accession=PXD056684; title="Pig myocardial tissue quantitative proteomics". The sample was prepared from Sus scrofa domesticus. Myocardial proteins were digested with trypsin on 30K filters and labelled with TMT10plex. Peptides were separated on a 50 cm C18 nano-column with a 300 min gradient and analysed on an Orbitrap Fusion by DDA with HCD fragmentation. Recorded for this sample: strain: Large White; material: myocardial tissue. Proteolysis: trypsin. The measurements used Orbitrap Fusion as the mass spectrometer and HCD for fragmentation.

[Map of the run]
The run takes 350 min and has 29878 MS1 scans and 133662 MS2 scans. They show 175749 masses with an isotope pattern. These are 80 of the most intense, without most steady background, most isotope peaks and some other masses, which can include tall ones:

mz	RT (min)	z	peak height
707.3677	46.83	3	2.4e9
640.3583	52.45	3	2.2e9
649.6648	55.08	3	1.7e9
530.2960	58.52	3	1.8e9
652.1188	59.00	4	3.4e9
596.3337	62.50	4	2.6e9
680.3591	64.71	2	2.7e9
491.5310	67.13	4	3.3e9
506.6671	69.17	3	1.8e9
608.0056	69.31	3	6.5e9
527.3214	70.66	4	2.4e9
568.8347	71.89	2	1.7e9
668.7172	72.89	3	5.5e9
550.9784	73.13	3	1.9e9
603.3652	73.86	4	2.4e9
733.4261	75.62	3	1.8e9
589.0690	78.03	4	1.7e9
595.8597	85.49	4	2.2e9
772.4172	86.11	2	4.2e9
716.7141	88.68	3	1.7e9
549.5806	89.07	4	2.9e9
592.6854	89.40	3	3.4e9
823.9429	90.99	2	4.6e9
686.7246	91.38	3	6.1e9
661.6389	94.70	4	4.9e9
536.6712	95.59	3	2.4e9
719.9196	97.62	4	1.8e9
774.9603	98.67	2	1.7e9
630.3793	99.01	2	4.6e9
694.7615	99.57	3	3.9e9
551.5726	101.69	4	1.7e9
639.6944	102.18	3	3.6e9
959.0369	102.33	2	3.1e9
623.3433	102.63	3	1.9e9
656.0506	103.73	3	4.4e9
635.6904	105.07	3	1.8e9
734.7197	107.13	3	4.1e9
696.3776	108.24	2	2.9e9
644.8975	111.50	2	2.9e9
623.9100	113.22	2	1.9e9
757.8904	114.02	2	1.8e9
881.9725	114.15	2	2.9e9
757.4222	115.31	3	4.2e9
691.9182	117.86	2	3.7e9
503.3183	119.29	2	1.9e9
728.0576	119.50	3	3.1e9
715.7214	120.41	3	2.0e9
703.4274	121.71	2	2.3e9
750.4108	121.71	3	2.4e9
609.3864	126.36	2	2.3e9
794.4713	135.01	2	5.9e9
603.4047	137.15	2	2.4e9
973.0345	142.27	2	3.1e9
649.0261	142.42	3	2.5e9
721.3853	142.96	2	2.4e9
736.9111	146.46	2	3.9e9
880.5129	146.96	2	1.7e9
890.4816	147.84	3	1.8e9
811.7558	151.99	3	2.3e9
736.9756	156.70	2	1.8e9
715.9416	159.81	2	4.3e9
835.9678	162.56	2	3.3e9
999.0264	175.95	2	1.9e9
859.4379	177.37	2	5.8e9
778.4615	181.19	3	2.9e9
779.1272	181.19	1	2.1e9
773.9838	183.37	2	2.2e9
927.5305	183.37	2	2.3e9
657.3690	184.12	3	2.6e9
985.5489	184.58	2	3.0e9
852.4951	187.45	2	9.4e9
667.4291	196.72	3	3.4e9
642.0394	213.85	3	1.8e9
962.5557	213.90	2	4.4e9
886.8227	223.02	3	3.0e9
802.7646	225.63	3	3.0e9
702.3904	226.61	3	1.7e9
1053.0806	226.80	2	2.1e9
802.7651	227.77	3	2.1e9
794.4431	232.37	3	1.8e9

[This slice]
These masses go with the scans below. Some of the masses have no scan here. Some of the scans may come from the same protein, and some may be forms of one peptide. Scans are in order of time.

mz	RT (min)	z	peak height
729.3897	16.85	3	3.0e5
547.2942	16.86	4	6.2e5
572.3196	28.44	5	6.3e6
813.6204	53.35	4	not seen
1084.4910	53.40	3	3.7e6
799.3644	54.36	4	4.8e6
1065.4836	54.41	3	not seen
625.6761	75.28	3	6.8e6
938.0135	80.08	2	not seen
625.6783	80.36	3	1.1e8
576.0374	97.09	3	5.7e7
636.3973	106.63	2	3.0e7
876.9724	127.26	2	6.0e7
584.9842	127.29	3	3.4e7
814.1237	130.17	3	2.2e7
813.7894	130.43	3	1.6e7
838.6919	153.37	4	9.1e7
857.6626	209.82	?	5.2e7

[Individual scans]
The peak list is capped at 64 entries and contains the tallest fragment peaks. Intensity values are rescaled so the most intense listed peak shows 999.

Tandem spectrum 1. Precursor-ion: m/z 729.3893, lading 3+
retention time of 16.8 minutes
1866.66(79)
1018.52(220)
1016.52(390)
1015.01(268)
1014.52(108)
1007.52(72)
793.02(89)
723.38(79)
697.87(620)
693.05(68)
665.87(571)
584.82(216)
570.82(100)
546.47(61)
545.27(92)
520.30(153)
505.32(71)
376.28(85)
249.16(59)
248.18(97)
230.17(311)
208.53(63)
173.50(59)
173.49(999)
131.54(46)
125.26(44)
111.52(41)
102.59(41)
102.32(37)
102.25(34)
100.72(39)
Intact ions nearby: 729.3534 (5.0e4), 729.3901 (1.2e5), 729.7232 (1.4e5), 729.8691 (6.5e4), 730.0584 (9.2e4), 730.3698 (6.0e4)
What each peak is: 376.28 y1 | 505.32 y2 | 1018.52 y7 | 545.27 b3 | 520.30 b5^2 | 584.82 b6^2 | 697.87 b8^2 | 723.38 precursor-H2O^3 | 230.17 tag ion
First choice: (+229.16)-GEEHK(+229.16)EPESAEEK(+229.16) [confident]
Protein: Titin (A0A8D1CN76)

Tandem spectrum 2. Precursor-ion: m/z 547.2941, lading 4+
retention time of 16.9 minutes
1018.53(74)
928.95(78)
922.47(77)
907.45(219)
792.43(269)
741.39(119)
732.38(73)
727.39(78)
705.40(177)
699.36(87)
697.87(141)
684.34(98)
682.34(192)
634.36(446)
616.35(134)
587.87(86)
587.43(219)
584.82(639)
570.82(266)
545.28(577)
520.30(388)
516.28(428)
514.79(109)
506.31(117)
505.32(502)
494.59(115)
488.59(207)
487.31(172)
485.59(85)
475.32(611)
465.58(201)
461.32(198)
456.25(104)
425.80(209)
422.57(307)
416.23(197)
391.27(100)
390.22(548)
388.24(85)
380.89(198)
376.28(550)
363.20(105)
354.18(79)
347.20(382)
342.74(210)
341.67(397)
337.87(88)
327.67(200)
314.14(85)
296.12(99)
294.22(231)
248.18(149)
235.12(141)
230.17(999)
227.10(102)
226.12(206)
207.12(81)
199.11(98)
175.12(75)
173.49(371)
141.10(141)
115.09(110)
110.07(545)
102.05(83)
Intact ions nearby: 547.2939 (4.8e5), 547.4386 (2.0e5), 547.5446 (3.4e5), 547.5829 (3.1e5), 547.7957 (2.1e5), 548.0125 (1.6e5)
The same neutral mass as scan 1, in a different charge state and at about the same time. Shared peaks include scan 1's b3, b5^2, b6^2, b8^2, y1, y2 and y7.
What each peak is: 376.28 y1 | 505.32 y2 | 634.36 y3 | 705.40 y4 | 792.43 y5 | 1018.53 y7 | 416.23 b2 | 545.28 b3 | 682.34 b4 | 341.67 b4^2 | 520.30 b5^2 | 347.20 b5^3 | 584.82 b6^2 | 390.22 b6^3 | 422.57 b7^3 | 697.87 b8^2 | 465.58 b8^3 | 741.39 b9^2 | 494.59 b9^3 | 487.31 y2-H2O | 616.35 y3-H2O | 732.38 b9-H2O^2 | 388.24 a2 | 199.11 int. EP-CO | 227.10 int. EP | 296.12 int. PES-H2O | 314.14 int. PES | 102.05 Imm-E | 110.07 Imm-H | 230.17 tag ion
First choice: (+229.16)-GEEHK(+229.16)EPESAEEK(+229.16) [confident]
Protein: Titin (A0A8D1CN76)

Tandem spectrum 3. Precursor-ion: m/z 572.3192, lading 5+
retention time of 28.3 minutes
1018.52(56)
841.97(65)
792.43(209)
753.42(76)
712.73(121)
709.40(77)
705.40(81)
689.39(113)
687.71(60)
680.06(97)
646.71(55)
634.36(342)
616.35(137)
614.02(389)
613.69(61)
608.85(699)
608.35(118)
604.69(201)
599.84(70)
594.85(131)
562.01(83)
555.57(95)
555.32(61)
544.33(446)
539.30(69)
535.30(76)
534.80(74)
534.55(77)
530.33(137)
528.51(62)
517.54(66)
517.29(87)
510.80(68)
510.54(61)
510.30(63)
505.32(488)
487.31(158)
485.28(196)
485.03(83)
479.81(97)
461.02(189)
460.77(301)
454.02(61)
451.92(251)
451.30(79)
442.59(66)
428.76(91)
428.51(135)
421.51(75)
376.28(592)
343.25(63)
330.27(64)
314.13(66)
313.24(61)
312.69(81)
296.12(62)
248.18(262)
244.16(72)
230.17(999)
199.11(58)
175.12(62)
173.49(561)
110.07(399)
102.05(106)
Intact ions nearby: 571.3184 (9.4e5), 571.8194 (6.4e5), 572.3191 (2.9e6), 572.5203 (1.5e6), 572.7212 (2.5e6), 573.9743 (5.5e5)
Against scan 2, the neutral mass is about 671.41 Da heavier. The peaks in common include scan 2's y1, y2, y3, y4, y5 and y7. Moved by the same mass, divided by the ion's charge: that scan's b6^3 to 614.02 (b10^3 here), b8^3 to 689.39 (b12^3 here).
What each peak is: 376.28 y1 | 505.32 y2 | 634.36 y3 | 705.40 y4 | 792.43 y5 | 1018.52 y7 | 343.25 b1 | 544.33 b3 | 451.30 b4^2 | 479.81 b5^2 | 608.85 b7^2 | 451.92 b8^3 | 614.02 b10^3 | 689.39 b12^3 | 487.31 y2-H2O | 244.16 y2-H2O^2 | 616.35 y3-H2O | 599.84 b7-H2O^2 | 296.12 int. PES-H2O | 314.13 int. PES | 102.05 Imm-E | 110.07 Imm-H | 230.17 tag ion
First choice: (+229.16)-INSK(+229.16)GEEHK(+229.16)EPESAEEK(+229.16) [confident]
Protein: Titin (A0A8D1CN76)

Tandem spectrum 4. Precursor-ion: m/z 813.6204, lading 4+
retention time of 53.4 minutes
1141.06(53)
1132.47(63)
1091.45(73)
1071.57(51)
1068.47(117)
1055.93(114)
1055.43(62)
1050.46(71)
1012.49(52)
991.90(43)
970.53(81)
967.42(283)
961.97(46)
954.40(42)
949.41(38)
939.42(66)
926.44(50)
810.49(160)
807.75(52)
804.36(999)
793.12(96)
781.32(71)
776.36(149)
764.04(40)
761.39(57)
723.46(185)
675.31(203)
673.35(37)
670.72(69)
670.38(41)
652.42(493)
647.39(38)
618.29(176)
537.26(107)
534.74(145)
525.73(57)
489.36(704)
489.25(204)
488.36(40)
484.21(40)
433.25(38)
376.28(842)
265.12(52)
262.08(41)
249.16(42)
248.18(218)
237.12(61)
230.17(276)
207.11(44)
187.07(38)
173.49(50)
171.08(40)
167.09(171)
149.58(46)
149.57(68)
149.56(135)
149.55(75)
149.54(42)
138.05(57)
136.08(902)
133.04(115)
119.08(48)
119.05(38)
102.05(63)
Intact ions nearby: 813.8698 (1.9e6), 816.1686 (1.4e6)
What each peak is: 376.28 y1 | 489.36 y2 | 652.42 y3 | 723.46 y4 | 810.49 y5 | 970.53 y6 | 1071.57 y7 | 761.39 y11^2 | 926.44 y14^2 | 961.97 y15^2 | 1012.49 y16^2 | 489.25 b3 | 618.29 b4 | 675.31 b5 | 804.36 b6 | 967.42 b7 | 1068.47 b8 | 1055.43 b17^2 | 949.41 b7-H2O | 1050.46 b8-H2O | 1132.47 b19-H2O^2 | 776.36 a6 | 939.42 a7 | 187.07 int. EG | 237.12 int. YT-CO | 262.08 int. TC(+57.02) | 265.12 int. YT | 102.05 Imm-E | 133.04 Imm-C(cam) | 136.08 Imm-Y | 230.17 tag ion | 1055.93 b17^2 isotope
First choice: (+229.16)-SGDEGEYTC(+57.02)TASNEH(+57.02)GQATC(+57.02)SAYLK(+229.16) [leaning]
Protein: Titin (A0A8D1CN76), if the peptide is right

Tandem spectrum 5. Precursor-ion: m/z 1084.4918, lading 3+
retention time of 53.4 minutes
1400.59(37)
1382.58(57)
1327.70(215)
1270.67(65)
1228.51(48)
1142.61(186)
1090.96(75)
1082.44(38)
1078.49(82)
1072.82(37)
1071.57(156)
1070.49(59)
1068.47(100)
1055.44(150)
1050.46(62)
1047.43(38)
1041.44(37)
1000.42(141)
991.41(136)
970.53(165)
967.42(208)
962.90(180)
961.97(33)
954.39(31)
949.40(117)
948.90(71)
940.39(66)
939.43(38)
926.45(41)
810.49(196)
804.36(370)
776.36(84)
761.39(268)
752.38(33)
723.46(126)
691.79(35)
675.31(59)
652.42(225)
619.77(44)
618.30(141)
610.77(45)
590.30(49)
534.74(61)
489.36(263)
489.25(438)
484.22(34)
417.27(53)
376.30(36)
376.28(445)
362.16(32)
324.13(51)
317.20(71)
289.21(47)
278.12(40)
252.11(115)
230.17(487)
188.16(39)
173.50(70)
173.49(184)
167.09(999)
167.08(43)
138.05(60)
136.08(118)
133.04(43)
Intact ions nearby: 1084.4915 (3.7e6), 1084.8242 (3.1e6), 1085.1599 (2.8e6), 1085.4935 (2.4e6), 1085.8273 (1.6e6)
What each peak is: 376.28 y1 | 489.36 y2 | 652.42 y3 | 723.46 y4 | 810.49 y5 | 970.53 y6 | 1071.57 y7 | 1142.61 y8 | 1270.67 y9 | 1327.70 y10 | 761.39 y11^2 | 926.45 y14^2 | 961.97 y15^2 | 317.20 b1 | 489.25 b3 | 618.30 b4 | 675.31 b5 | 804.36 b6 | 967.42 b7 | 1068.47 b8 | 1228.51 b9 | 1400.59 b11 | 962.90 b15^2 | 991.41 b16^2 | 1055.44 b17^2 | 1090.96 b18^2 | 752.38 y11-H2O^2 | 1050.46 b8-H2O | 1382.58 b11-H2O | 1082.44 b18-NH3^2 | 289.21 a1 | 590.30 a4 | 776.36 a6 | 939.43 a7 | 1078.49 precursor-H2O^3 | 252.11 int. H(+57.02)G | 324.13 int. EH(+57.02) | 133.04 Imm-C(cam) | 136.08 Imm-Y | 230.17 tag ion
First choice: (+229.16)-SGDEGEYTC(+57.02)TASNEH(+57.02)GQATC(+57.02)SAYLK(+229.16) [fairly confident]
Protein: Titin (A0A8D1CN76)

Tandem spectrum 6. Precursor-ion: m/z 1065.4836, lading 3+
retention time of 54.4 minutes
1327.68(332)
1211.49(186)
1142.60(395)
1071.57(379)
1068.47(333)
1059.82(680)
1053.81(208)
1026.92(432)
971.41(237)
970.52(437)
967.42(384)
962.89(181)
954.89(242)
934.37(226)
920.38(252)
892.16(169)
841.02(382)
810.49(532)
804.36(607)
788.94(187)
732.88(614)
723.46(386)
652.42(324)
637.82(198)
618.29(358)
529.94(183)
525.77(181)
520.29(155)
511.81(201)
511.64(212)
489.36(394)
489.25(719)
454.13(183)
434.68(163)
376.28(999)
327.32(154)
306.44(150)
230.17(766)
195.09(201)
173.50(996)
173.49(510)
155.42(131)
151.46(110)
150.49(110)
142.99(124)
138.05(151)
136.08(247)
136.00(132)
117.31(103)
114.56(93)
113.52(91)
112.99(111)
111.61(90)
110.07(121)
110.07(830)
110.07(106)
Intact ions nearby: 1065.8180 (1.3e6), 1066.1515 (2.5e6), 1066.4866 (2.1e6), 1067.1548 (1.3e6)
Relative to scan 5, the neutral mass is about 57.02 Da lighter. Shared peaks include scan 5's y2, y3, y4, y5, y6, y7, y8 and y10. Moved by the same mass, divided by the ion's charge: that scan's b16^2 to 962.89, b17^2 to 1026.92, y11^2 to 732.88.
What each peak is: 376.28 y1 | 489.36 y2 | 652.42 y3 | 723.46 y4 | 810.49 y5 | 970.52 y6 | 1071.57 y7 | 1142.60 y8 | 1327.68 y10 | 732.88 y11^2 | 489.25 b3 | 618.29 b4 | 804.36 b6 | 967.42 b7 | 1068.47 b8 | 962.89 b16^2 | 1026.92 b17^2 | 1059.82 precursor-NH3^3 | 195.09 int. HG | 110.07 Imm-H | 136.08 Imm-Y | 230.17 tag ion
First choice: (+229.16)-SGDEGEYTC(+57.02)TASNEHGQATC(+57.02)SAYLK(+229.16) [confident]
Protein: Titin (A0A8D1CN76)

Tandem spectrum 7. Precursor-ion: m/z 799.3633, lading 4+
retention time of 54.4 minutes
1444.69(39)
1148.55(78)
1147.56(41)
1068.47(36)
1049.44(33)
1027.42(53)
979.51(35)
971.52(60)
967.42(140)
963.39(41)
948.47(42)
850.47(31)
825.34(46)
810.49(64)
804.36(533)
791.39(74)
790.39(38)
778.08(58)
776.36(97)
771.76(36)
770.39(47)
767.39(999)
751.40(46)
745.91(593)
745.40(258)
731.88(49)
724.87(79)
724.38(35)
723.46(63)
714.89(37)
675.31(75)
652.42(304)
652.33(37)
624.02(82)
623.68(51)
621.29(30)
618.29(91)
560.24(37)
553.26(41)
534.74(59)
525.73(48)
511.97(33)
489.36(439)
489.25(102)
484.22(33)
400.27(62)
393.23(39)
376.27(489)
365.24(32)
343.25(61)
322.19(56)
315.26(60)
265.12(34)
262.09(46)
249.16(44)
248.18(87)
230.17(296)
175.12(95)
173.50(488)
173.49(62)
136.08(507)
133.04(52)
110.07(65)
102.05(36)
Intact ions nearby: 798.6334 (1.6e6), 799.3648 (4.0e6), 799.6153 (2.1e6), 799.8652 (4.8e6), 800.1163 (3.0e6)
Same neutral mass as scan 6, in a different charge state and at about the same time. Shared peaks include scan 6's b6, b7, b8, y1, y2, y3, y4 and y5.
What each peak is: 376.27 y1 | 489.36 y2 | 652.42 y3 | 723.46 y4 | 810.49 y5 | 489.25 b3 | 618.29 b4 | 675.31 b5 | 804.36 b6 | 967.42 b7 | 1068.47 b8 | 776.36 a6 | 102.05 Imm-E | 110.07 Imm-H | 133.04 Imm-C(cam) | 136.08 Imm-Y | 230.17 tag ion
First choice: (+229.16)-SGDEGEYTC(+57.02)TASNEHGQATC(+57.02)SAYLK(+229.16) [fairly confident]
Protein: Titin (A0A8D1CN76)

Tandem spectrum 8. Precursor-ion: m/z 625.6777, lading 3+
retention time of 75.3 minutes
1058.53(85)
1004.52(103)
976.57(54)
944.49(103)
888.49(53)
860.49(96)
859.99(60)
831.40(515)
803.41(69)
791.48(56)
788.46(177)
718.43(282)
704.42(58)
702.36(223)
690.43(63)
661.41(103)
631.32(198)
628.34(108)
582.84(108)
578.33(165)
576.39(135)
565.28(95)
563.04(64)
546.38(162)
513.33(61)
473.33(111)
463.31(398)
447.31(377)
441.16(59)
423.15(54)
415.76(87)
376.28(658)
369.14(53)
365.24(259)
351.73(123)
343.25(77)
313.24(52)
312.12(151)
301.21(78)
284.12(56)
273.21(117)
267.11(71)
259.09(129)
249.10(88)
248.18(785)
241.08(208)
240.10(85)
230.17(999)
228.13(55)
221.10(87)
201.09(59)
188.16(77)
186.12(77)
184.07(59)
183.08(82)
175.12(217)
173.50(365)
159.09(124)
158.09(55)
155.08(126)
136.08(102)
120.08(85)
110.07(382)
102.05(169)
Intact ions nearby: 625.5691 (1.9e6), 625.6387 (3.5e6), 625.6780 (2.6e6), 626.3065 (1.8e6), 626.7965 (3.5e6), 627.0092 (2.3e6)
What each peak is: 376.28 y1 | 447.31 y2 | 546.38 y3 | 661.41 y4 | 718.43 y5 | 631.32 b4 | 702.36 b5 | 831.40 b6 | 944.49 b7 | 1058.53 b8 | 578.33 y9-H2O^2 | 803.41 a6 | 102.05 Imm-E | 230.17 tag ion
First choice: (+229.16)-EASNAEINVGDVAK(+229.16) [confident]
Protein: Titin (A0A8D1CN76)

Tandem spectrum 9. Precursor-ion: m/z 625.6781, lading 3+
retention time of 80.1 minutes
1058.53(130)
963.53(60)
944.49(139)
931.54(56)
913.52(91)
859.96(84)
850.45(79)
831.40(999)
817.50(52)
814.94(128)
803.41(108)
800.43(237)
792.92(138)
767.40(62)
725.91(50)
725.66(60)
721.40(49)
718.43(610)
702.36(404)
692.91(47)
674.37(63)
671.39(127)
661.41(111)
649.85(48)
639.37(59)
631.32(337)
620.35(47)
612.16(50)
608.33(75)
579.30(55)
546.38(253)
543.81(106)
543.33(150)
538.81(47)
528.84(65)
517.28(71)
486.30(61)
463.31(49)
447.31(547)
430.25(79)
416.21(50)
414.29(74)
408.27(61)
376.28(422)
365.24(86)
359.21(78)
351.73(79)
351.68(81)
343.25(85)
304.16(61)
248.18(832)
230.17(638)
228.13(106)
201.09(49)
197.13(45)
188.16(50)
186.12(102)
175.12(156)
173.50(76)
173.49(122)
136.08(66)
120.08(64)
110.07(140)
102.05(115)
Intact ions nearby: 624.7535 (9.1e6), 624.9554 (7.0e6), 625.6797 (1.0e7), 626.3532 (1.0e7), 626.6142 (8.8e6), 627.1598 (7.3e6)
The same precursor as scan 8, but 5 min later. Recurring here: that scan's b6, b7, b8, y1, y2, y3, y4 and y5.
What each peak is: 376.28 y1 | 447.31 y2 | 546.38 y3 | 661.41 y4 | 718.43 y5 | 817.50 y6 | 931.54 y7 | 359.21 b1 | 430.25 b2 | 517.28 b3 | 631.32 b4 | 702.36 b5 | 831.40 b6 | 944.49 b7 | 1058.53 b8 | 674.37 a5 | 803.41 a6 | 201.09 int. AE | 228.13 int. IN | 102.05 Imm-E | 230.17 tag ion
First choice: (+229.16)-EASNAEINVGDVAK(+229.16) [confident]
Protein: Titin (A0A8D1CN76)

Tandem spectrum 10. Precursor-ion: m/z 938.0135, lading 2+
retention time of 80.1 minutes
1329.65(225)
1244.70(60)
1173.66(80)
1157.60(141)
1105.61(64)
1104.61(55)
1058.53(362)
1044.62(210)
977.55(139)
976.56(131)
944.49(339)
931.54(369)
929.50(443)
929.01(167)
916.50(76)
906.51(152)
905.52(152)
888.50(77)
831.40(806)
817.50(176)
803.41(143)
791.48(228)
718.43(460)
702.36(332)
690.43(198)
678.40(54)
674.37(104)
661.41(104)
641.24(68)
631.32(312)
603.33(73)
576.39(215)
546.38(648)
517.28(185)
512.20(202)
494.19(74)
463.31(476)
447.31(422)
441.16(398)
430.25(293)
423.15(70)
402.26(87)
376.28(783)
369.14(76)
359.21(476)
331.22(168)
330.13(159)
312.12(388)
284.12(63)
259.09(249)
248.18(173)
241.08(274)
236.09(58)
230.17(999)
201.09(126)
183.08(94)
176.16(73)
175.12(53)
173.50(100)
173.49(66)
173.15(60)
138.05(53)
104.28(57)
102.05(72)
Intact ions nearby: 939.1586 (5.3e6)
Same neutral mass as scan 9, in a different charge state and at about the same time. The peaks in common include scan 9's b8, y1, y2, y3, y4, y5, y6 and y7.
What each peak is: 376.28 y1 | 447.31 y2 | 546.38 y3 | 661.41 y4 | 718.43 y5 | 817.50 y6 | 931.54 y7 | 1044.62 y8 | 1173.66 y9 | 1244.70 y10 | 359.21 b1 | 430.25 b2 | 517.28 b3 | 631.32 b4 | 702.36 b5 | 831.40 b6 | 944.49 b7 | 1058.53 b8 | 1157.60 b9 | 1329.65 b11 | 331.22 a1 | 402.26 a2 | 603.33 a4 | 674.37 a5 | 803.41 a6 | 916.50 a7 | 929.01 precursor-H2O^2 | 929.50 precursor-NH3^2 | 183.08 int. AE-H2O | 201.09 int. AE | 102.05 Imm-E | 230.17 tag ion
First choice: (+229.16)-EASNAEINVGDVAK(+229.16) [confident]
Protein: Titin (A0A8D1CN76)

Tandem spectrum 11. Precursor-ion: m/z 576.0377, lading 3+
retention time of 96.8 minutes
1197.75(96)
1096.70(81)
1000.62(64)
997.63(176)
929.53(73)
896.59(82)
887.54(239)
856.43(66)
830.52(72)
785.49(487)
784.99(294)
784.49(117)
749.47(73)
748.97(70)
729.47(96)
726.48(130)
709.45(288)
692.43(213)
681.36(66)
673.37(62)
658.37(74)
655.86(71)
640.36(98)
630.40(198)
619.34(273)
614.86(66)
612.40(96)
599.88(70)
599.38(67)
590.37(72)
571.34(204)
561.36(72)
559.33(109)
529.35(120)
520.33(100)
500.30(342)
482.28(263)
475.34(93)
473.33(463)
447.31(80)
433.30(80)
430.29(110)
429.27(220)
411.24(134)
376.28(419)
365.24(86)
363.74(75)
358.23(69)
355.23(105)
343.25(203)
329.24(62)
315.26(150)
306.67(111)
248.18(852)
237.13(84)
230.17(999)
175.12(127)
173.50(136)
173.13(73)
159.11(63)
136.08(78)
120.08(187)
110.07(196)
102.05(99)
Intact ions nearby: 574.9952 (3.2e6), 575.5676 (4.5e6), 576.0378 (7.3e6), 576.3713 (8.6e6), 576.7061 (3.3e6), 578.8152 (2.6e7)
What each peak is: 376.28 y1 | 473.33 y2 | 726.48 y4 | 363.74 y4^2 | 896.59 y6 | 997.63 y7 | 1096.70 y8 | 1197.75 y9 | 599.38 y9^2 | 692.43 y11^2 | 343.25 b1 | 430.29 b2 | 529.35 b3 | 630.40 b4 | 729.47 b5 | 830.52 b6 | 887.54 b7 | 1000.62 b8 | 709.45 y4-NH3 | 355.23 y4-NH3^2 | 590.37 y9-H2O^2 | 612.40 b4-H2O | 315.26 a1 | 230.17 tag ion | 599.88 y9^2 isotope
First choice: (+229.16)-LSVTVTGIPRPK(+229.16) [confident]
Protein: Titin (A0A8D1CN76)

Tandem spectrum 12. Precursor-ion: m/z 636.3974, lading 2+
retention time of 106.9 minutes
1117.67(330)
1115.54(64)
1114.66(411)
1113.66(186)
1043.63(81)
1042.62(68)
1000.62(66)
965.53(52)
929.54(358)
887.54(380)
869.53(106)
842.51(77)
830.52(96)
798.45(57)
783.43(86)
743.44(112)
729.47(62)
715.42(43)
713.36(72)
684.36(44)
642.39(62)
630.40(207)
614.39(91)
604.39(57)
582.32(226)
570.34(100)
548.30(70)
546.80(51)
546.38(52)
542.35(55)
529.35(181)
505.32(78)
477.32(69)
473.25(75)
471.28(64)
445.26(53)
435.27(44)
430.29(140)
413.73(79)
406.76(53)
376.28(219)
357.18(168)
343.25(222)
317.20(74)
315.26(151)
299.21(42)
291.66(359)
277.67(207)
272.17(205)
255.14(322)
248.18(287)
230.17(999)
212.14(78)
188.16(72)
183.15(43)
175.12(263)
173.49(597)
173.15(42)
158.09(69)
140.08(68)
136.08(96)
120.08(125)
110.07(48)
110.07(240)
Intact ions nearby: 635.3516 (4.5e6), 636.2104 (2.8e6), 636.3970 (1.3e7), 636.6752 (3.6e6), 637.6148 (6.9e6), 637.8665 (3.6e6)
Compared with scan 11, the neutral mass is about 454.31 Da lighter. Recurring here: scan 11's b1, b2, b3, b4, b5, b6, b7 and b8. Moved by the same mass: that scan's y4 to 272.17 (y2 here), y8 to 642.39 (y6 here), y9 to 743.44 (y7 here).
What each peak is: 175.12 y1 | 272.17 y2 | 642.39 y6 | 743.44 y7 | 842.51 y8 | 929.54 y9 | 343.25 b1 | 430.29 b2 | 529.35 b3 | 630.40 b4 | 729.47 b5 | 830.52 b6 | 887.54 b7 | 1000.62 b8 | 158.09 y1-NH3 | 255.14 y2-NH3 | 869.53 b7-H2O | 315.26 a1 | 230.17 tag ion
First choice: (+229.16)-LSVTVTGIPR [confident]
Protein: Titin (A0A8D1CN76)

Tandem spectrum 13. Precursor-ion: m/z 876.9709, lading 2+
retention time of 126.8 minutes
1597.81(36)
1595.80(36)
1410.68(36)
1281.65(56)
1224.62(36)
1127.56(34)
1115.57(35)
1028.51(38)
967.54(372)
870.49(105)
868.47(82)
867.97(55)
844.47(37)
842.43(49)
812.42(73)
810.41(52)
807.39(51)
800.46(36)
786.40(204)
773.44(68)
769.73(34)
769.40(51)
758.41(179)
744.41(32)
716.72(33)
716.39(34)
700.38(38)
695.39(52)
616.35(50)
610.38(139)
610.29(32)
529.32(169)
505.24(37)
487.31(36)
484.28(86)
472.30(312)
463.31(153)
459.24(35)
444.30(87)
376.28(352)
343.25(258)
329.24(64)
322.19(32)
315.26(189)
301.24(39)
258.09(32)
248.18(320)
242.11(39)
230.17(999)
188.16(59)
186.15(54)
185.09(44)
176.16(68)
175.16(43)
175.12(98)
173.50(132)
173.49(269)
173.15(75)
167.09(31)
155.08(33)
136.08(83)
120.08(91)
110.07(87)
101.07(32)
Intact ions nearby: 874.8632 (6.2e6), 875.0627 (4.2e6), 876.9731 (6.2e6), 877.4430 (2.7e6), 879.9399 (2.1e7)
What each peak is: 376.28 y1 | 463.31 y2 | 610.38 y3 | 773.44 y4 | 870.49 y5 | 967.54 y6 | 484.28 y6^2 | 1224.62 y8 | 1281.65 y9 | 1410.68 y10 | 343.25 b1 | 472.30 b2 | 529.32 b3 | 786.40 b5 | 315.26 a1 | 444.30 a2 | 758.41 a5 | 867.97 precursor-H2O^2 | 868.47 precursor-NH3^2 | 155.08 int. GP | 258.09 int. PC(+57.02) | 505.24 int. PPYF | 120.08 Imm-F | 136.08 Imm-Y | 230.17 tag ion
First choice: (+229.16)-LEGPC(+57.02)PPYFSK(+229.16) [confident]
Protein: Titin (A0A8D1CN76)

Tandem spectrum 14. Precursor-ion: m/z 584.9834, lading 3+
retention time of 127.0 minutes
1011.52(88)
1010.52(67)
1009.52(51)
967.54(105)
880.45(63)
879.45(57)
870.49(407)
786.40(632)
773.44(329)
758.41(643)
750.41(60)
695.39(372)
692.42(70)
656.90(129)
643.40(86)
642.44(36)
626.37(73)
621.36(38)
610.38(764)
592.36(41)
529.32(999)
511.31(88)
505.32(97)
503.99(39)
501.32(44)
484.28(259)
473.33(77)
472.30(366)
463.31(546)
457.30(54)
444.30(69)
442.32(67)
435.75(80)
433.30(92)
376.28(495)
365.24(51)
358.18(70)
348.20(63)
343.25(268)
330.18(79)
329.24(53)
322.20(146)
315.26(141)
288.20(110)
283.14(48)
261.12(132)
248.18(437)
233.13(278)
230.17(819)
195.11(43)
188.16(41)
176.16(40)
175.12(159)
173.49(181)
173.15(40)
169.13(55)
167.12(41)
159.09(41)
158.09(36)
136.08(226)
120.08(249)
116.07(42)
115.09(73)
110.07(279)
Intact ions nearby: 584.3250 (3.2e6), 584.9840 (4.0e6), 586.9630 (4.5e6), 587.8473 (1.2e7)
The same neutral mass as scan 13, in a different charge state and at about the same time. The peaks in common include that scan's b5, y1, y2, y3, y4, y5, y6 and y6^2.
What each peak is: 376.28 y1 | 463.31 y2 | 610.38 y3 | 773.44 y4 | 870.49 y5 | 435.75 y5^2 | 967.54 y6 | 484.28 y6^2 | 343.25 b1 | 472.30 b2 | 529.32 b3 | 626.37 b4 | 786.40 b5 | 592.36 y3-H2O | 511.31 b3-H2O | 315.26 a1 | 444.30 a2 | 501.32 a3 | 758.41 a5 | 167.12 int. PP-CO | 195.11 int. PP | 233.13 int. PY-CO | 261.12 int. PY | 358.18 int. PPY | 120.08 Imm-F | 136.08 Imm-Y | 230.17 tag ion
First choice: (+229.16)-LEGPC(+57.02)PPYFSK(+229.16) [confident]
Protein: Titin (A0A8D1CN76)

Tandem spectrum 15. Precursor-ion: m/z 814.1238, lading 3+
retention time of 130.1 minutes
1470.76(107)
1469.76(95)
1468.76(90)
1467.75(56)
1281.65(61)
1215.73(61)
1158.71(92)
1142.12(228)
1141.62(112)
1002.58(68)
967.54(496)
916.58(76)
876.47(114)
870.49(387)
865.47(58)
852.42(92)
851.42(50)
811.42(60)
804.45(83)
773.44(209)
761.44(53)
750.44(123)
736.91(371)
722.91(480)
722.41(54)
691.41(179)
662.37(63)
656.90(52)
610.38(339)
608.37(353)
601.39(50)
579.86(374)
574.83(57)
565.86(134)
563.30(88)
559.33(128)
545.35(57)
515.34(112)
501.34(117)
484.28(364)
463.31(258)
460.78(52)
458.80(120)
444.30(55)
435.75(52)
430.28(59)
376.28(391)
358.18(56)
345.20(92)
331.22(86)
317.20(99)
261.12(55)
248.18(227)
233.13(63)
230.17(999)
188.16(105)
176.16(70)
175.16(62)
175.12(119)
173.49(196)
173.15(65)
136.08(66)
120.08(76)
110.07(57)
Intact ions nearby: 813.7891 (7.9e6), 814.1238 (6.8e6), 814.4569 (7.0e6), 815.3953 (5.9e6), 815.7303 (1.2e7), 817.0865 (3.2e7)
What each peak is: 376.28 y1 | 463.31 y2 | 610.38 y3 | 773.44 y4 | 870.49 y5 | 435.75 y5^2 | 967.54 y6 | 484.28 y6^2 | 1281.65 y9 | 317.20 b1 | 430.28 b2 | 559.33 b3 | 916.58 b4 | 458.80 b4^2 | 515.34 b5^2 | 1158.71 b6 | 579.86 b6^2 | 1215.73 b7 | 608.37 b7^2 | 656.90 b8^2 | 736.91 b9^2 | 233.13 int. PY-CO | 261.12 int. PY | 358.18 int. PPY | 120.08 Imm-F | 136.08 Imm-Y | 230.17 tag ion
First choice: (+229.16)-SLEK(+229.16)LEGPC(+57.02)PPYFSK(+229.16) isolated at M+1 [confident]
Protein: Titin (A0A8D1CN76)

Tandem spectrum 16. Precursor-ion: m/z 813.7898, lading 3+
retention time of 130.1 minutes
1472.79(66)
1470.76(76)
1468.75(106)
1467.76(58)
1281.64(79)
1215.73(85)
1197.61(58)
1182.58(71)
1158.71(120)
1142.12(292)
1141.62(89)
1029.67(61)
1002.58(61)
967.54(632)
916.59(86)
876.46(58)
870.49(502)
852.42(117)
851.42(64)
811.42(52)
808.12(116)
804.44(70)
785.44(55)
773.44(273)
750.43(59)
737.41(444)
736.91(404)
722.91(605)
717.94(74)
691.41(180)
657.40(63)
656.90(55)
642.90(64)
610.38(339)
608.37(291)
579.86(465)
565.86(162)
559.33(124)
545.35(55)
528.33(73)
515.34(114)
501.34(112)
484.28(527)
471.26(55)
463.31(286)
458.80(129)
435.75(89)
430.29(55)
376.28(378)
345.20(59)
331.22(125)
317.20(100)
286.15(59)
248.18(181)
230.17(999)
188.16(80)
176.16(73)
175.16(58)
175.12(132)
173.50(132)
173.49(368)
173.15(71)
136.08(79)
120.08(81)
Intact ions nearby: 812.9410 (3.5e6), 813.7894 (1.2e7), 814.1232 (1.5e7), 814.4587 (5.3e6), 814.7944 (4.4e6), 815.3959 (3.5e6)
Against scan 14, the neutral mass is about 686.42 Da heavier. Shared peaks include that scan's y1, y2, y3, y4, y5, y5^2, y6 and y6^2. Moved by the same mass: scan 14's b1 to 1029.67 (b5 here), b2 to 1158.71 (b6 here), b3 to 1215.73 (b7 here).
What each peak is: 376.28 y1 | 463.31 y2 | 610.38 y3 | 773.44 y4 | 870.49 y5 | 435.75 y5^2 | 967.54 y6 | 484.28 y6^2 | 1281.64 y9 | 317.20 b1 | 430.29 b2 | 559.33 b3 | 916.59 b4 | 458.80 b4^2 | 1029.67 b5 | 515.34 b5^2 | 1158.71 b6 | 579.86 b6^2 | 1215.73 b7 | 608.37 b7^2 | 656.90 b8^2 | 736.91 b9^2 | 785.44 b10^2 | 808.12 precursor-NH3^3 | 120.08 Imm-F | 136.08 Imm-Y | 230.17 tag ion | 657.40 b8^2 isotope | 737.41 b9^2 isotope
First choice: (+229.16)-SLEK(+229.16)LEGPC(+57.02)PPYFSK(+229.16) [confident]
Protein: Titin (A0A8D1CN76)

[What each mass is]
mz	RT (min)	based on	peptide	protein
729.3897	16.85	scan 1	(+229.16)-GEEHK(+229.16)EPESAEEK(+229.16)	Titin (A0A8D1CN76)
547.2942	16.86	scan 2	(+229.16)-GEEHK(+229.16)EPESAEEK(+229.16)	Titin (A0A8D1CN76)
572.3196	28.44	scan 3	(+229.16)-INSK(+229.16)GEEHK(+229.16)EPESAEEK(+229.16)	Titin (A0A8D1CN76)
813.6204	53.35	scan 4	(+229.16)-SGDEGEYTC(+57.02)TASNEH(+57.02)GQATC(+57.02)SAYLK(+229.16) (uncertain)	Titin (A0A8D1CN76), if the peptide is right
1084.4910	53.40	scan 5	(+229.16)-SGDEGEYTC(+57.02)TASNEH(+57.02)GQATC(+57.02)SAYLK(+229.16)	Titin (A0A8D1CN76)
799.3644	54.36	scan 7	(+229.16)-SGDEGEYTC(+57.02)TASNEHGQATC(+57.02)SAYLK(+229.16)	Titin (A0A8D1CN76)
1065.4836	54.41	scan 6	(+229.16)-SGDEGEYTC(+57.02)TASNEHGQATC(+57.02)SAYLK(+229.16)	Titin (A0A8D1CN76)
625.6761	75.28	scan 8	(+229.16)-EASNAEINVGDVAK(+229.16)	Titin (A0A8D1CN76)
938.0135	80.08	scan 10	(+229.16)-EASNAEINVGDVAK(+229.16)	Titin (A0A8D1CN76)
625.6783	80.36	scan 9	(+229.16)-EASNAEINVGDVAK(+229.16)	Titin (A0A8D1CN76)
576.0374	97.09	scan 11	(+229.16)-LSVTVTGIPRPK(+229.16)	Titin (A0A8D1CN76)
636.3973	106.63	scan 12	(+229.16)-LSVTVTGIPR	Titin (A0A8D1CN76)
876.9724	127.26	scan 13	(+229.16)-LEGPC(+57.02)PPYFSK(+229.16)	Titin (A0A8D1CN76)
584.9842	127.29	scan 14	(+229.16)-LEGPC(+57.02)PPYFSK(+229.16)	Titin (A0A8D1CN76)
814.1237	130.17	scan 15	(+229.16)-SLEK(+229.16)LEGPC(+57.02)PPYFSK(+229.16) isolated at M+1	Titin (A0A8D1CN76)
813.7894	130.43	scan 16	(+229.16)-SLEK(+229.16)LEGPC(+57.02)PPYFSK(+229.16)	Titin (A0A8D1CN76)
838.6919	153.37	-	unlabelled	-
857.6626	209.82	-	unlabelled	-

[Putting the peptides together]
- Scans 1, 2, 3, 5, 6, 7, 8, 9, 10, 11, 12, 13, 14, 15 and 16: 8 peptides of Titin (A0A8D1CN76). These scans cover residues 3570-3595 and 3629-3685 of its 27023 residues. Scan 4 may belong here too.